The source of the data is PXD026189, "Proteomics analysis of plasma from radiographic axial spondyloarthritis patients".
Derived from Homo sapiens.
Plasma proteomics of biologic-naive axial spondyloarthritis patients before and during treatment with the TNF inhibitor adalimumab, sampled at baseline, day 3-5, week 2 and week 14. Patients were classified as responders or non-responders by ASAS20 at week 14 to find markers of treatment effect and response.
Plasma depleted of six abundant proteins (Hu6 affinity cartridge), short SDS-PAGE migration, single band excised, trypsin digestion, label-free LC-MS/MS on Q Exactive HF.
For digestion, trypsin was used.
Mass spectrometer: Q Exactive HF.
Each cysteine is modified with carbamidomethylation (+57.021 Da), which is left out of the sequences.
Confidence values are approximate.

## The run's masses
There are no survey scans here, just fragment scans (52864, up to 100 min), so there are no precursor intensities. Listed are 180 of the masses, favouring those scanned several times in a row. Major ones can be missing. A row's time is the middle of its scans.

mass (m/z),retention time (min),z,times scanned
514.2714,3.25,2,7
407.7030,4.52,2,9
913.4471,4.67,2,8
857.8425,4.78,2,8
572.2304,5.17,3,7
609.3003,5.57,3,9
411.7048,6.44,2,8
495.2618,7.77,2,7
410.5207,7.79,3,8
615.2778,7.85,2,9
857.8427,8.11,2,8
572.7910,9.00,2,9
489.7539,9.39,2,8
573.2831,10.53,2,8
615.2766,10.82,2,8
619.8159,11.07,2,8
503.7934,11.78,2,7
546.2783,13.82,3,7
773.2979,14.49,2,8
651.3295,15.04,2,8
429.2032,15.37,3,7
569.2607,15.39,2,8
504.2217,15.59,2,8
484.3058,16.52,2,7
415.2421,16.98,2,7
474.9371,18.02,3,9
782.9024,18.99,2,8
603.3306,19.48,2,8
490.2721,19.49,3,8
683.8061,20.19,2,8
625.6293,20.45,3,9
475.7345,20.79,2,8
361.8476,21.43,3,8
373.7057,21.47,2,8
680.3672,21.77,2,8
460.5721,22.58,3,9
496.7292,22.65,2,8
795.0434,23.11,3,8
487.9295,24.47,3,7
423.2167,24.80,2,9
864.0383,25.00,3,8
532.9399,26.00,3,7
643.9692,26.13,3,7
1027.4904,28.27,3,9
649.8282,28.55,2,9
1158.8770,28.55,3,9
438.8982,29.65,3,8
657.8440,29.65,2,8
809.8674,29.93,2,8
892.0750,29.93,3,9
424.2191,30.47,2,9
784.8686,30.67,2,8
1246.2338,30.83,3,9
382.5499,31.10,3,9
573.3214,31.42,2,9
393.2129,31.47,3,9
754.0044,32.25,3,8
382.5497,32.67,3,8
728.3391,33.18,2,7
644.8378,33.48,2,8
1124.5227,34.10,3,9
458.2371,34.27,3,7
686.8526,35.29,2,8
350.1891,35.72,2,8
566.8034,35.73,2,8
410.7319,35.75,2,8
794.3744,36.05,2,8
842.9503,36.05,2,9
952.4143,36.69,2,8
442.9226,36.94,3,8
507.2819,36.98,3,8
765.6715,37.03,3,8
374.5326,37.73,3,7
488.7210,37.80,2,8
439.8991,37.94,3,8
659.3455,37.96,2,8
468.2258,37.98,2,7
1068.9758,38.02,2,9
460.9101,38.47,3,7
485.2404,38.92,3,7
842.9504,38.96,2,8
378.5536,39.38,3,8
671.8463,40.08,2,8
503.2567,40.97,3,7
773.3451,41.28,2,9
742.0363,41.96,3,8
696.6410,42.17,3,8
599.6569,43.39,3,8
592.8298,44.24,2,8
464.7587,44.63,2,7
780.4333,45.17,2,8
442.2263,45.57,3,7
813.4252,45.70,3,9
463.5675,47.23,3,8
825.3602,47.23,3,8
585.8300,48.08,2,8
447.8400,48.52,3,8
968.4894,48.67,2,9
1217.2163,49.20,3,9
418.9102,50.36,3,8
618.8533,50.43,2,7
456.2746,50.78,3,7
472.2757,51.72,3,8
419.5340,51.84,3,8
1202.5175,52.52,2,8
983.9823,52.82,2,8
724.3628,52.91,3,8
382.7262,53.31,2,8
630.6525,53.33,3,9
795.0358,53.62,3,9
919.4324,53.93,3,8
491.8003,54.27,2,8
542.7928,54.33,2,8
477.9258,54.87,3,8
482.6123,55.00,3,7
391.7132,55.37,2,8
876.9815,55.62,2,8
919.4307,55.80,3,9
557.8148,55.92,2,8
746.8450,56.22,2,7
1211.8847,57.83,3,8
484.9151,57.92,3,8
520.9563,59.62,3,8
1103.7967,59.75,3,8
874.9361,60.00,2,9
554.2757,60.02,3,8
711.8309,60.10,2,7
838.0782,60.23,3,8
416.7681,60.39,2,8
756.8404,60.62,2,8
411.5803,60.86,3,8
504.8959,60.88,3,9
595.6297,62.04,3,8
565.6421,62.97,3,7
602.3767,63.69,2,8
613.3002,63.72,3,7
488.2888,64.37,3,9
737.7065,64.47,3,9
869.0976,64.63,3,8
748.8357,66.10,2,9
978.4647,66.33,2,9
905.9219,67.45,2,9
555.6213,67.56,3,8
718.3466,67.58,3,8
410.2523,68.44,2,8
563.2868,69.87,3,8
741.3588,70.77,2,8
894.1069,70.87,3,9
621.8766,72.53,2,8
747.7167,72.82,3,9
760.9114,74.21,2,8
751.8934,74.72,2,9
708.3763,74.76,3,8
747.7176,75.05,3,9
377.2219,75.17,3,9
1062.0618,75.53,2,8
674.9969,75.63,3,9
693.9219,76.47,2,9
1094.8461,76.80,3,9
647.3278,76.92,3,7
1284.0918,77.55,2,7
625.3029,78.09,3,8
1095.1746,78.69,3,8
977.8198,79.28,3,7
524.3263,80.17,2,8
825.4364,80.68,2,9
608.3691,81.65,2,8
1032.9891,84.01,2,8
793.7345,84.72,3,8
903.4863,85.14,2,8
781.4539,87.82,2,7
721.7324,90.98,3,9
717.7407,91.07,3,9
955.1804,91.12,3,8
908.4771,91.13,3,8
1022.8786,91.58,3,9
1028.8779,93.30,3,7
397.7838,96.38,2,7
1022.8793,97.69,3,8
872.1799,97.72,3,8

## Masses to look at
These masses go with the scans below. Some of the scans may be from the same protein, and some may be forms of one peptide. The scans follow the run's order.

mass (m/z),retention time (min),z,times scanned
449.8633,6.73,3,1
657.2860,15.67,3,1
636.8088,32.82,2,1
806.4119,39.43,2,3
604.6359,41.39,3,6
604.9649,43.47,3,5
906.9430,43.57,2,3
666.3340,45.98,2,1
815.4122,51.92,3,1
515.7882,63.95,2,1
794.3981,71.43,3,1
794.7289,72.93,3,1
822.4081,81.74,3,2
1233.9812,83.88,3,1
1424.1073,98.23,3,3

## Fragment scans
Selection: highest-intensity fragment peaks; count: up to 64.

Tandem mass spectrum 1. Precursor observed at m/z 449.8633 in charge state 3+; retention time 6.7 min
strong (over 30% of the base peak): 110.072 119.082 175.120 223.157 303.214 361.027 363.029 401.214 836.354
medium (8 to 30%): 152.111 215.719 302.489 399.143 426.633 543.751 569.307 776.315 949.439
Candidate: TCHIQ[Deamidated]ECDKR (confidence 0.95)
Source protein: Thrombospondin-1 (THBS1, P07996)
Interpreted peaks: 110.072 is H immonium, 152.111 is y2++, 175.120 is y1, 303.214 is y2, 399.143 is b3, 401.214 is y3-NH3, 543.751 is y8++, 836.354 is y6, 949.439 is y7

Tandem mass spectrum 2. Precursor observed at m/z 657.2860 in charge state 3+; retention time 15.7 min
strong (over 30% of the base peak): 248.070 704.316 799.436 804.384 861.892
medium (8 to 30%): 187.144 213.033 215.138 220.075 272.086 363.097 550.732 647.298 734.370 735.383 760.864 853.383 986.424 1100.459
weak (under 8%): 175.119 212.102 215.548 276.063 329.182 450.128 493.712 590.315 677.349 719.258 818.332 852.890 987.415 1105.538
Candidate: SCDSLNNRCEGSSVQTR (confidence 0.99)
Source protein: Thrombospondin-1 (THBS1, P07996)
Interpreted peaks: 175.119 is y1, 220.075 is a2, 248.070 is b2, 276.063 is CD internal, 363.097 is b3, 450.128 is b4, 590.315 is y5, 647.298 is y11++, 677.349 is y6, 704.316 is y12++, 734.370 is y7, 760.864 is y13++, 804.384 is y14++, 852.890 is y15-H2O++, 853.383 is y15-NH3++, 861.892 is y15++
Likely co-fragmented peptide: TINPAVDHCCK [z=2] - 215.138 is b2, 329.182 is b3, 719.258 is y5, 818.332 is y6, 1100.459 is y9

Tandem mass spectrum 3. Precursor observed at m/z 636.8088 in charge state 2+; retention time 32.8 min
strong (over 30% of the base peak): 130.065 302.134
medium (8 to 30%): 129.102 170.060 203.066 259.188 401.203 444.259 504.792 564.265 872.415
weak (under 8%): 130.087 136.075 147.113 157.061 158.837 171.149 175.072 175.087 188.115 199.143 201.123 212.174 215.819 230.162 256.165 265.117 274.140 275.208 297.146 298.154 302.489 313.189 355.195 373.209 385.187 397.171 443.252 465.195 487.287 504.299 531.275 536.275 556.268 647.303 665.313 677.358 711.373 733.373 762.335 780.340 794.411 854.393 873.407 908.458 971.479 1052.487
Candidate: DSPVLHVCESK picked at isotope +2 (confidence 0.35); alternatively WNGEKM[Oxidation]SYLK picked at isotope +1 (confidence 0.05)
Source protein: Supervillin (SVIL, O95425), if the peptide is right
Interpreted peaks (first sequence): 129.102 is y1-H2O, 130.087 is y1-NH3, 147.113 is y1, 175.072 is a2, 203.066 is b2, 872.415 is y7, 971.479 is y8

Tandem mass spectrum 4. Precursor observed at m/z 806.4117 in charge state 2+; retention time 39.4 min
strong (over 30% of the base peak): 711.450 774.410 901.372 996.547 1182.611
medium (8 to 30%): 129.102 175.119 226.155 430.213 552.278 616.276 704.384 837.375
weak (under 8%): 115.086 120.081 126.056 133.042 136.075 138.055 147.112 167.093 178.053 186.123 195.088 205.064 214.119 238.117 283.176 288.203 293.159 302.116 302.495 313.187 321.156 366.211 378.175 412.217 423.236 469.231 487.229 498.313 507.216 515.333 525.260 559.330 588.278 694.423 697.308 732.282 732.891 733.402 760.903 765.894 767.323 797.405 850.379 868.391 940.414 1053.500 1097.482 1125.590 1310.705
Candidate: M[Oxidation]GPKGEP[Oxidation]GDPVNLLR (confidence 0.70)
Source protein: Ficolin-3 (FCN3, O75636), if the peptide is right
Interpreted peaks: 175.119 is y1, 186.123 is KG internal, 205.064 is b2, 214.119 is VN internal, 226.155 is PK internal, 238.117 is b3-CH4SO, 283.176 is GPK internal, 288.203 is y2, 302.116 is b3, 366.211 is b4-CH4SO, 412.217 is PKGE internal, 423.236 is b5-CH4SO, 430.213 is b4, 487.229 is b5, 515.333 is y4, 552.278 is b6-CH4SO, 588.278 is a6, 616.276 is b6, 694.423 is y6-NH3, 704.384 is y13++, 711.450 is y6, 732.891 is y14++, 774.410 is precursor-CH4SO++, 797.405 is precursor-H2O++, 837.375 is b9-CH4SO, 901.372 is b9, 996.547 is y9, 1097.482 is b11, 1125.590 is y10, 1182.611 is y11, 1310.705 is y12

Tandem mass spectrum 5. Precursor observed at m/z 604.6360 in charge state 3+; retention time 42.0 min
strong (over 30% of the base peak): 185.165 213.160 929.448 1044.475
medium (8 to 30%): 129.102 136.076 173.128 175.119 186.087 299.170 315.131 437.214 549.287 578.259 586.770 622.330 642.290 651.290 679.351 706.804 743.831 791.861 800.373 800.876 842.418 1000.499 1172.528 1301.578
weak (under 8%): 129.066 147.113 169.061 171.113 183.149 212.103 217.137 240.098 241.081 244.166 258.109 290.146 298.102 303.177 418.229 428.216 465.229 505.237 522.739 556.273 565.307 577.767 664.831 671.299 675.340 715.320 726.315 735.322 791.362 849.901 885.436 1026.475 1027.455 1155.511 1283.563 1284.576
Candidate: IVLGQEQDSYGGKFDR (confidence 0.99)
Source protein: Serum amyloid P-component (APCS, P02743)
Interpreted peaks: 136.076 is Y immonium, 171.113 is LG internal, 175.119 is y1, 185.165 is a2, 186.087 is GQ internal, 213.160 is b2, 240.098 is QE-H2O internal, 258.109 is QE internal, 290.146 is y2, 299.170 is LGQ internal, 315.131 is GQE internal, 428.216 is LGQE internal, 437.214 is y3, 465.229 is y8++, 522.739 is y9++, 565.307 is y4, 577.767 is y10-H2O++, 578.259 is y10-NH3++, 586.770 is y10++, 622.330 is y5, 642.290 is y11-H2O++, 651.290 is y11++, 679.351 is y6, 706.804 is y12-NH3++, 715.320 is y12++, 735.322 is y13-NH3++, 743.831 is y13++, 791.362 is y14-H2O++, 791.861 is y14-NH3++, 800.373 is y14++, 800.876 is y14++ 13C, 842.418 is y7, 849.901 is y15++, 929.448 is y8, 1027.455 is y9-NH3, 1044.475 is y9, 1155.511 is y10-NH3, 1172.528 is y10, 1283.563 is y11-H2O, 1284.576 is y11-H2O 13C, 1301.578 is y11

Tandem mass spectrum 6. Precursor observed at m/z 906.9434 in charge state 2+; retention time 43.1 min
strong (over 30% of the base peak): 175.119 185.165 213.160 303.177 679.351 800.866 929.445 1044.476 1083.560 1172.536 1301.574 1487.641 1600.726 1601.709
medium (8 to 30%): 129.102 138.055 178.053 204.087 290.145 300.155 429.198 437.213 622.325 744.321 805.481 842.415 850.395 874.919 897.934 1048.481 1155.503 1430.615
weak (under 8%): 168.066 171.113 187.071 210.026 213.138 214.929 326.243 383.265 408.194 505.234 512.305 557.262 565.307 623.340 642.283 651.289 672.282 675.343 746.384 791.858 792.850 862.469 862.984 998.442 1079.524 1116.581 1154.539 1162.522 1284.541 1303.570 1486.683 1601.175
Relative to scan 5, the neutral mass is about 0.99 Da heavier. The peaks in common include scan 5's y5, y6, y7, y8, y9, y10, y11 and y11++. Shifted by that mass, divided by the ion's charge: that scan's y13++ to 744.321, y14++ to 800.866, y15++ to 850.395.
Candidate: IVLGQ[Deamidated]EQDSYGGKFDR (confidence 0.99)
Source protein: Serum amyloid P-component (APCS, P02743)
Interpreted peaks: 171.113 is LG internal, 175.119 is y1, 185.165 is a2, 187.071 is GQ[Deamidated] internal, 213.160 is b2, 290.145 is y2, 300.155 is LGQ[Deamidated] internal, 326.243 is b3, 383.265 is b4, 429.198 is LGQ[Deamidated]E internal, 437.213 is y3, 512.305 is b5, 565.307 is y4, 622.325 is y5, 623.340 is b6-H2O, 642.283 is y11-H2O++, 651.289 is y11++, 679.351 is y6, 744.321 is y13++, 791.858 is y14-H2O++, 800.866 is y14++, 842.415 is y7, 850.395 is y15++, 897.934 is precursor-H2O++, 929.445 is y8, 1044.476 is y9, 1155.503 is y10-NH3, 1172.536 is y10, 1284.541 is y11-NH3, 1301.574 is y11, 1430.615 is y12, 1487.641 is y13, 1600.726 is y14

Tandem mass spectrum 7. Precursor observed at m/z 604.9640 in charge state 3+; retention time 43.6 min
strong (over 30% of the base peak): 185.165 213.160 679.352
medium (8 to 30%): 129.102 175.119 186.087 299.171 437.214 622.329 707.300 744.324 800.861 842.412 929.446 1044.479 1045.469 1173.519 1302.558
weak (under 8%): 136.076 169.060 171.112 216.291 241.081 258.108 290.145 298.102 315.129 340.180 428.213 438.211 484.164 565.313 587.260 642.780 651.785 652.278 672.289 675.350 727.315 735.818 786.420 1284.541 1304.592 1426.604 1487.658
Same neutral mass as scan 6, at another charge. A modification may sit on another residue here, which would move the fragments between the two sites. Recurring here: scan 6's y4, y5, y6, y7, y8, y9, y13++ and y14++.
Candidate: IVLGQEQ[Deamidated]DSYGGKFDR (confidence 0.98)
Source protein: Serum amyloid P-component (APCS, P02743)
Interpreted peaks: 136.076 is Y immonium, 171.112 is LG internal, 175.119 is y1, 185.165 is a2, 186.087 is GQ internal, 213.160 is b2, 258.108 is QE internal, 290.145 is y2, 299.171 is LGQ internal, 315.129 is GQE internal, 340.180 is y6++, 428.213 is LGQE internal, 437.214 is y3, 565.313 is y4, 587.260 is y10++, 622.329 is y5, 642.780 is y11-H2O++, 651.785 is y11++, 679.352 is y6, 707.300 is y12-NH3++, 735.818 is y13-NH3++, 744.324 is y13++, 800.861 is y14++, 842.412 is y7, 929.446 is y8, 1044.479 is y9, 1173.519 is y10, 1284.541 is y11-H2O, 1302.558 is y11

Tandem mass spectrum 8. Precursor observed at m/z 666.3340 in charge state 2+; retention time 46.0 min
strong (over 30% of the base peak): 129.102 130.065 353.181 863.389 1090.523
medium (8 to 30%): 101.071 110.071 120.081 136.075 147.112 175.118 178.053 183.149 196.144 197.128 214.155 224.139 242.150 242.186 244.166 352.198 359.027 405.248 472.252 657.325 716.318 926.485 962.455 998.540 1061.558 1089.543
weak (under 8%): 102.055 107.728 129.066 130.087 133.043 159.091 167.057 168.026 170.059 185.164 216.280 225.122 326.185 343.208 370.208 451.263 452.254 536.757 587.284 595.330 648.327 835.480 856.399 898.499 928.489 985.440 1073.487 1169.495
Candidate: QIQVFEDEPAR (confidence 0.99)
Source protein: Interleukin-1 receptor accessory protein (IL1RAP, Q9NPH3)
Interpreted peaks: 101.071 is a1, 102.055 is E immonium, 120.081 is F immonium, 175.118 is y1, 214.155 is a2, 224.139 is b2-H2O, 225.122 is b2-NH3, 242.150 is b2, 326.185 is y3-NH3, 343.208 is y3, 352.198 is b3-H2O, 353.181 is b3-NH3, 370.208 is b3, 451.263 is b4-H2O, 452.254 is b4-NH3, 472.252 is y4, 536.757 is y9-H2O++, 587.284 is y5, 657.325 is precursor-H2O++, 716.318 is y6, 863.389 is y7, 962.455 is y8, 1073.487 is y9-NH3, 1090.523 is y9

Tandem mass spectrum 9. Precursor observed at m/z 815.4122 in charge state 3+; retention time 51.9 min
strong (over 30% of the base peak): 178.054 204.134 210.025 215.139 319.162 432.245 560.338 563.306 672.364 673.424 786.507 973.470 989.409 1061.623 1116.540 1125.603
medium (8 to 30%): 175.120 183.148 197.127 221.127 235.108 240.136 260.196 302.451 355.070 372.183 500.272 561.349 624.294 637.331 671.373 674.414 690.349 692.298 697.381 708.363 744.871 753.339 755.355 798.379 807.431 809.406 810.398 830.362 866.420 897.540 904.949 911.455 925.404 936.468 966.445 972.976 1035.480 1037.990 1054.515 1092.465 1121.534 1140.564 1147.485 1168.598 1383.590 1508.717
Candidate: Q[Deamidated]LKEHAVEGDCDFQLLKLDGK (confidence 0.80)
Source protein: Alpha-2-HS-glycoprotein (AHSG, P02765), if the peptide is right
Interpreted peaks: 204.134 is y2, 215.139 is a2, 319.162 is y3, 432.245 is y4, 500.272 is b4, 560.338 is y5, 637.331 is b5, 673.424 is y6, 690.349 is b6-H2O, 692.298 is b12++, 708.363 is b6, 786.507 is y7, 807.431 is b7, 809.406 is precursor-H2O+++, 810.398 is y14-H2O++, 897.540 is y8-NH3, 936.468 is b8, 972.976 is y17++, 973.470 is y17++ 13C, 1054.515 is b18-H2O++, 1061.623 is y9, 1140.564 is b20-H2O++, 1383.590 is b12, 1508.717 is y13

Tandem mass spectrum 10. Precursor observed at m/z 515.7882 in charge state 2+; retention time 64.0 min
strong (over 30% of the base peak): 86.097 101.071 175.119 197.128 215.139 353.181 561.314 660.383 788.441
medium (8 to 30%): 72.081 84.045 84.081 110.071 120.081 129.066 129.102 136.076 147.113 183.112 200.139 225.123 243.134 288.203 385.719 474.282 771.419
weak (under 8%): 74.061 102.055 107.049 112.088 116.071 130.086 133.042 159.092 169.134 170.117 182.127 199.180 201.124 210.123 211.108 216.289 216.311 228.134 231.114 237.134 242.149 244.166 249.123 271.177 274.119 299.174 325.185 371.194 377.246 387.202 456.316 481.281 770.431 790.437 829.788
Candidate: Q[Deamidated]LQVAM[Oxidation]PVK (confidence 0.85)
Source protein: Interleukin-1 receptor accessory protein (IL1RAP, Q9NPH3)
Interpreted peaks: 72.081 is V immonium, 84.045 is Q-NH3 immonium, 84.081 is K-NH3 immonium, 86.097 is L/I immonium, 101.071 is Q immonium, 102.055 is a1, 129.102 is y1-H2O, 130.086 is y1-NH3, 147.113 is y1, 169.134 is PV-CO internal, 197.128 is PV internal, 200.139 is QV-CO internal, 215.139 is a2, 225.123 is b2-H2O, 228.134 is QV internal, 242.149 is LQ internal, 243.134 is b2, 299.174 is QVA internal, 353.181 is b3-H2O, 371.194 is b3, 561.314 is y5, 660.383 is y6, 771.419 is y7-NH3, 788.441 is y7

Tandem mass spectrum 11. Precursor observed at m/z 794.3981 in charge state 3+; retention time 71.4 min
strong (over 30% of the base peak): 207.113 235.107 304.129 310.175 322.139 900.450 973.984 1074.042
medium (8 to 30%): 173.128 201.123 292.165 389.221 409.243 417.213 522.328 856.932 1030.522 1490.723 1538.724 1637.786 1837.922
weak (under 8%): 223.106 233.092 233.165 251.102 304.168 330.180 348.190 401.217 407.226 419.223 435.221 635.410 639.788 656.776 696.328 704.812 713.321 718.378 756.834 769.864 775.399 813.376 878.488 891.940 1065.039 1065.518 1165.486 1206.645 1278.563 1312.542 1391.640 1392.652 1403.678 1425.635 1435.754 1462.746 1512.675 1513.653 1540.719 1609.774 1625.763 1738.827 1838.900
Candidate: AYSLFSYNTQGRDNELLVYK (confidence 0.99)
Source protein: Serum amyloid P-component (APCS, P02743)
Interpreted peaks: 173.128 is SL-CO internal, 201.123 is SL internal, 207.113 is a2, 223.106 is YS-CO internal, 233.092 is YS-H2O internal, 235.107 is b2, 251.102 is YS internal, 292.165 is y2-H2O, 304.129 is b3-H2O, 310.175 is y2, 322.139 is b3, 330.180 is SLF-H2O internal, 348.190 is SLF internal, 407.226 is a4, 409.243 is y3, 417.213 is b4-H2O, 435.221 is b4, 522.328 is y4, 635.410 is y5, 718.378 is y12++, 775.399 is y13++, 856.932 is y14++, 878.488 is y7, 891.940 is y15-NH3++, 900.450 is y15++, 973.984 is y16++, 1030.522 is y17++, 1065.039 is y18-H2O++, 1065.518 is y18-NH3++, 1074.042 is y18++, 1206.645 is y10, 1435.754 is y12

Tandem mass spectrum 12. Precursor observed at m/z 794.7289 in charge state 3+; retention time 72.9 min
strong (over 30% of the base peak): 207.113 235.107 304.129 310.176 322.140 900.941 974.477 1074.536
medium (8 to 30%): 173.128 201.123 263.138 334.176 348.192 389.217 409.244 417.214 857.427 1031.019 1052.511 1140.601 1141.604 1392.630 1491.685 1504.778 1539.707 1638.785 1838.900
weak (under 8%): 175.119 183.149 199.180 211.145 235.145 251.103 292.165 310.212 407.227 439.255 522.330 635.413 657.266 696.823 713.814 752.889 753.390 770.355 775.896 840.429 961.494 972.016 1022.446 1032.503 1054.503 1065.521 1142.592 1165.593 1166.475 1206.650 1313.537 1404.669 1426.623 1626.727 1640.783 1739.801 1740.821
Compared with scan 11, the neutral mass is about 0.99 Da heavier. Shared peaks include that scan's b2, b3, y2, y3, y4, y5 and y10. Moved by the same mass, divided by the ion's charge: scan 11's y13++ to 775.896, y14++ to 857.427, y15++ to 900.941, y16++ to 974.477, y17++ to 1031.019.
Candidate: AYSLFSYN[Deamidated]TQGRDNELLVYK (confidence 0.55); alternatively AYSLFSYNTQ[Deamidated]GRDNELLVYK (confidence 0.40)
Source protein: Serum amyloid P-component (APCS, P02743)
Interpreted peaks (first sequence): 173.128 is SL-CO internal, 201.123 is SL internal, 207.113 is a2, 235.107 is b2, 235.145 is VY-CO internal, 251.103 is YS internal, 263.138 is VY internal, 292.165 is y2-H2O, 304.129 is b3-H2O, 310.176 is y2, 322.140 is b3, 348.192 is SLF internal, 409.244 is y3, 417.214 is b4-H2O, 522.330 is y4, 635.413 is y5, 775.896 is y13++, 857.427 is y14++, 900.941 is y15++, 974.477 is y16++, 1031.019 is y17++, 1065.521 is y18-H2O++, 1074.536 is y18++, 1206.650 is y10

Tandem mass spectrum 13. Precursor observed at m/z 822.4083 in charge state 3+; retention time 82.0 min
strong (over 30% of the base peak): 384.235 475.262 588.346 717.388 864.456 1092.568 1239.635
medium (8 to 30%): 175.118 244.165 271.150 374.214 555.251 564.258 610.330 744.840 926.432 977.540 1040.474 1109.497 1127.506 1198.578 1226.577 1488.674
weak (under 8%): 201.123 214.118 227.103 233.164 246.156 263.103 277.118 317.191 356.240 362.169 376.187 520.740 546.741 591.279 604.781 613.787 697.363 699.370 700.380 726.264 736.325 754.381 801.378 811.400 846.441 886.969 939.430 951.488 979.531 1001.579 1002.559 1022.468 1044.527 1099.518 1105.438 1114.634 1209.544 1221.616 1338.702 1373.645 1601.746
Candidate: NRIPESGGDNSVFDIFELTGAAR (confidence 0.99)
Source protein: Thrombospondin-1 (THBS1, P07996)
Interpreted peaks: 175.118 is y1, 227.103 is PE internal, 246.156 is y2, 263.103 is FD internal, 271.150 is b2, 277.118 is FE internal, 317.191 is y3, 356.240 is a3, 362.169 is VFD internal, 374.214 is y4, 376.187 is FDI internal, 384.235 is b3, 475.262 is y5, 520.740 is b10++, 555.251 is b11-H2O++, 564.258 is b11++, 588.346 is y6, 604.781 is b12-H2O++, 610.330 is b5, 613.787 is b12++, 697.363 is b6, 717.388 is y7, 736.325 is b14-NH3++, 744.840 is b14++, 754.381 is b7, 801.378 is b15++, 811.400 is b8, 846.441 is y8-H2O, 864.456 is y8, 926.432 is b9, 939.430 is b17++, 977.540 is y9, 1022.468 is b10-H2O, 1040.474 is b10, 1092.568 is y10, 1099.518 is a11, 1109.497 is b11-H2O, 1127.506 is b11, 1198.578 is a12, 1209.544 is b12-NH3, 1221.616 is y11-H2O, 1226.577 is b12, 1239.635 is y11, 1338.702 is y12, 1373.645 is b13, 1488.674 is b14, 1601.746 is b15

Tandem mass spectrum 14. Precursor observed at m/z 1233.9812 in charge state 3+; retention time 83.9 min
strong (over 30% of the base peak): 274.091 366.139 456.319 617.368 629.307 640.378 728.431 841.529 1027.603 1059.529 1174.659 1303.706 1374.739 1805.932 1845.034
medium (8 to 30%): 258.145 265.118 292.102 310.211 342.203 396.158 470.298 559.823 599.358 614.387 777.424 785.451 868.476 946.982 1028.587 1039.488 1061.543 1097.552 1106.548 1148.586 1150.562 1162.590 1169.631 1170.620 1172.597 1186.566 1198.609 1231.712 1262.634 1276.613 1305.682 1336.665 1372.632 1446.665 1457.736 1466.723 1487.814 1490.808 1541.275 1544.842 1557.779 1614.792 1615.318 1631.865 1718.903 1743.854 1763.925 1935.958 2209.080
Candidate: VIEKFPAPVHICVSWESSSGIAEFWINGTPLVK picked at isotope +2 (confidence 0.99)
Source protein: Serum amyloid P-component (APCS, P02743)
Interpreted peaks: 258.145 is EK internal, 310.211 is PLV internal, 342.203 is b3, 456.319 is y4, 470.298 is b4, 559.823 is b10++, 599.358 is b5-H2O, 614.387 is y6, 617.368 is b5, 728.431 is y7, 785.451 is b7, 841.529 is y8, 946.982 is b16++, 1027.603 is y9, 1097.552 is b20-NH3++, 1162.590 is b21++, 1174.659 is y10, 1231.712 is b11, 1262.634 is b23++, 1303.706 is y11, 1374.739 is y12, 1487.814 is y13, 1490.808 is b13, 1541.275 is y28++, 1544.842 is y14, 1614.792 is y29++, 1631.865 is y15, 1718.903 is y16, 1763.925 is b15, 1805.932 is y17

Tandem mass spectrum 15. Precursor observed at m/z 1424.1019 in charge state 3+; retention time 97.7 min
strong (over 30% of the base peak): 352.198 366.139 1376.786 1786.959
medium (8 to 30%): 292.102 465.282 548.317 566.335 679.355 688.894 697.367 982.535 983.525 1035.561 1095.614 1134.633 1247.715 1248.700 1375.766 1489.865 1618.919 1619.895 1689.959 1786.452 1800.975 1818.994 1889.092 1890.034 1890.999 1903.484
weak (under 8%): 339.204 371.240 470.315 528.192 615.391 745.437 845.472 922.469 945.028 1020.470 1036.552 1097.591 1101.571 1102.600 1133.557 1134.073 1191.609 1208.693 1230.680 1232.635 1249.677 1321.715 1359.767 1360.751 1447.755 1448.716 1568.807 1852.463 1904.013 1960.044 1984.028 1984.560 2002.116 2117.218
Candidate: TIHLTMPQLVLQGSYDLQ[Deamidated]DLLAQAELPAILHTELNLQK picked at isotope +1 (confidence 0.85)
Source protein: Angiotensinogen (AGT, P01019)
Interpreted peaks: 339.204 is PQL internal, 352.198 is b3, 465.282 is b4, 548.317 is y9++, 566.335 is b5, 615.391 is y5, 679.355 is b6-H2O, 688.894 is y12++, 697.367 is b6, 745.437 is y13++, 845.472 is y7, 922.469 is b8, 945.028 is y17++, 982.535 is y8, 1035.561 is b9, 1095.614 is y9, 1134.633 is b10, 1208.693 is y10, 1230.680 is b11-NH3, 1247.715 is b11, 1359.767 is y12-NH3, 1375.766 is b12, 1376.786 is y12, 1447.755 is y26++, 1489.865 is y13, 1618.919 is y14, 1689.959 is y15, 1786.959 is y32++, 1800.975 is y16-NH3, 1852.463 is y33++, 2002.116 is y18

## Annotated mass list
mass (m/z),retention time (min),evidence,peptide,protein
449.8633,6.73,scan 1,TCHIQ[Deamidated]ECDKR,THBS1
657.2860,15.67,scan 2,SCDSLNNRCEGSSVQTR,THBS1
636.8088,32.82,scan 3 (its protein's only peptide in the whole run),DSPVLHVCESK picked at isotope +2 (only a guess),"SVIL, if the peptide is right (rests on one peptide)"
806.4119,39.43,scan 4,M[Oxidation]GPKGEP[Oxidation]GDPVNLLR (uncertain),"FCN3, if the peptide is right"
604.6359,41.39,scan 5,IVLGQEQDSYGGKFDR,APCS
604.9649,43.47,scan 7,IVLGQEQ[Deamidated]DSYGGKFDR,APCS
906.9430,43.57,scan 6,IVLGQ[Deamidated]EQDSYGGKFDR,APCS
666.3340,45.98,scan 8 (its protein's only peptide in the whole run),QIQVFEDEPAR,IL1RAP (rests on one peptide)
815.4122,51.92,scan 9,Q[Deamidated]LKEHAVEGDCDFQLLKLDGK (uncertain),"AHSG, if the peptide is right"
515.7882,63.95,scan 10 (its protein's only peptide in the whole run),Q[Deamidated]LQVAM[Oxidation]PVK,IL1RAP (rests on one peptide)
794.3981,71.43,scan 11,AYSLFSYNTQGRDNELLVYK,APCS
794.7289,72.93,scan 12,AYSLFSYN[Deamidated]TQGRDNELLVYK (site uncertain),APCS
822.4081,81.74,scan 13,NRIPESGGDNSVFDIFELTGAAR,THBS1
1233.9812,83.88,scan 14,VIEKFPAPVHICVSWESSSGIAEFWINGTPLVK picked at isotope +2,APCS
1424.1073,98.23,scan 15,TIHLTMPQLVLQGSYDLQ[Deamidated]DLLAQAELPAILHTELNLQK picked at isotope +1,AGT

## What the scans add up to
- Scans 1, 2 and 13: 3 peptides of Thrombospondin-1 (THBS1, P07996). These scans cover residues 19-41 and 405-431 of its 1170 residues.
- Scans 5, 6, 7, 11, 12 and 14: 3 peptides of Serum amyloid P-component (APCS, P02743). These scans cover residues 65-84, 103-135 and 150-165 of its 223 residues.
- Scans 8 and 10: 2 peptides of Interleukin-1 receptor accessory protein (IL1RAP, Q9NPH3). These scans cover residues 34-44 and 541-549 of its 570 residues.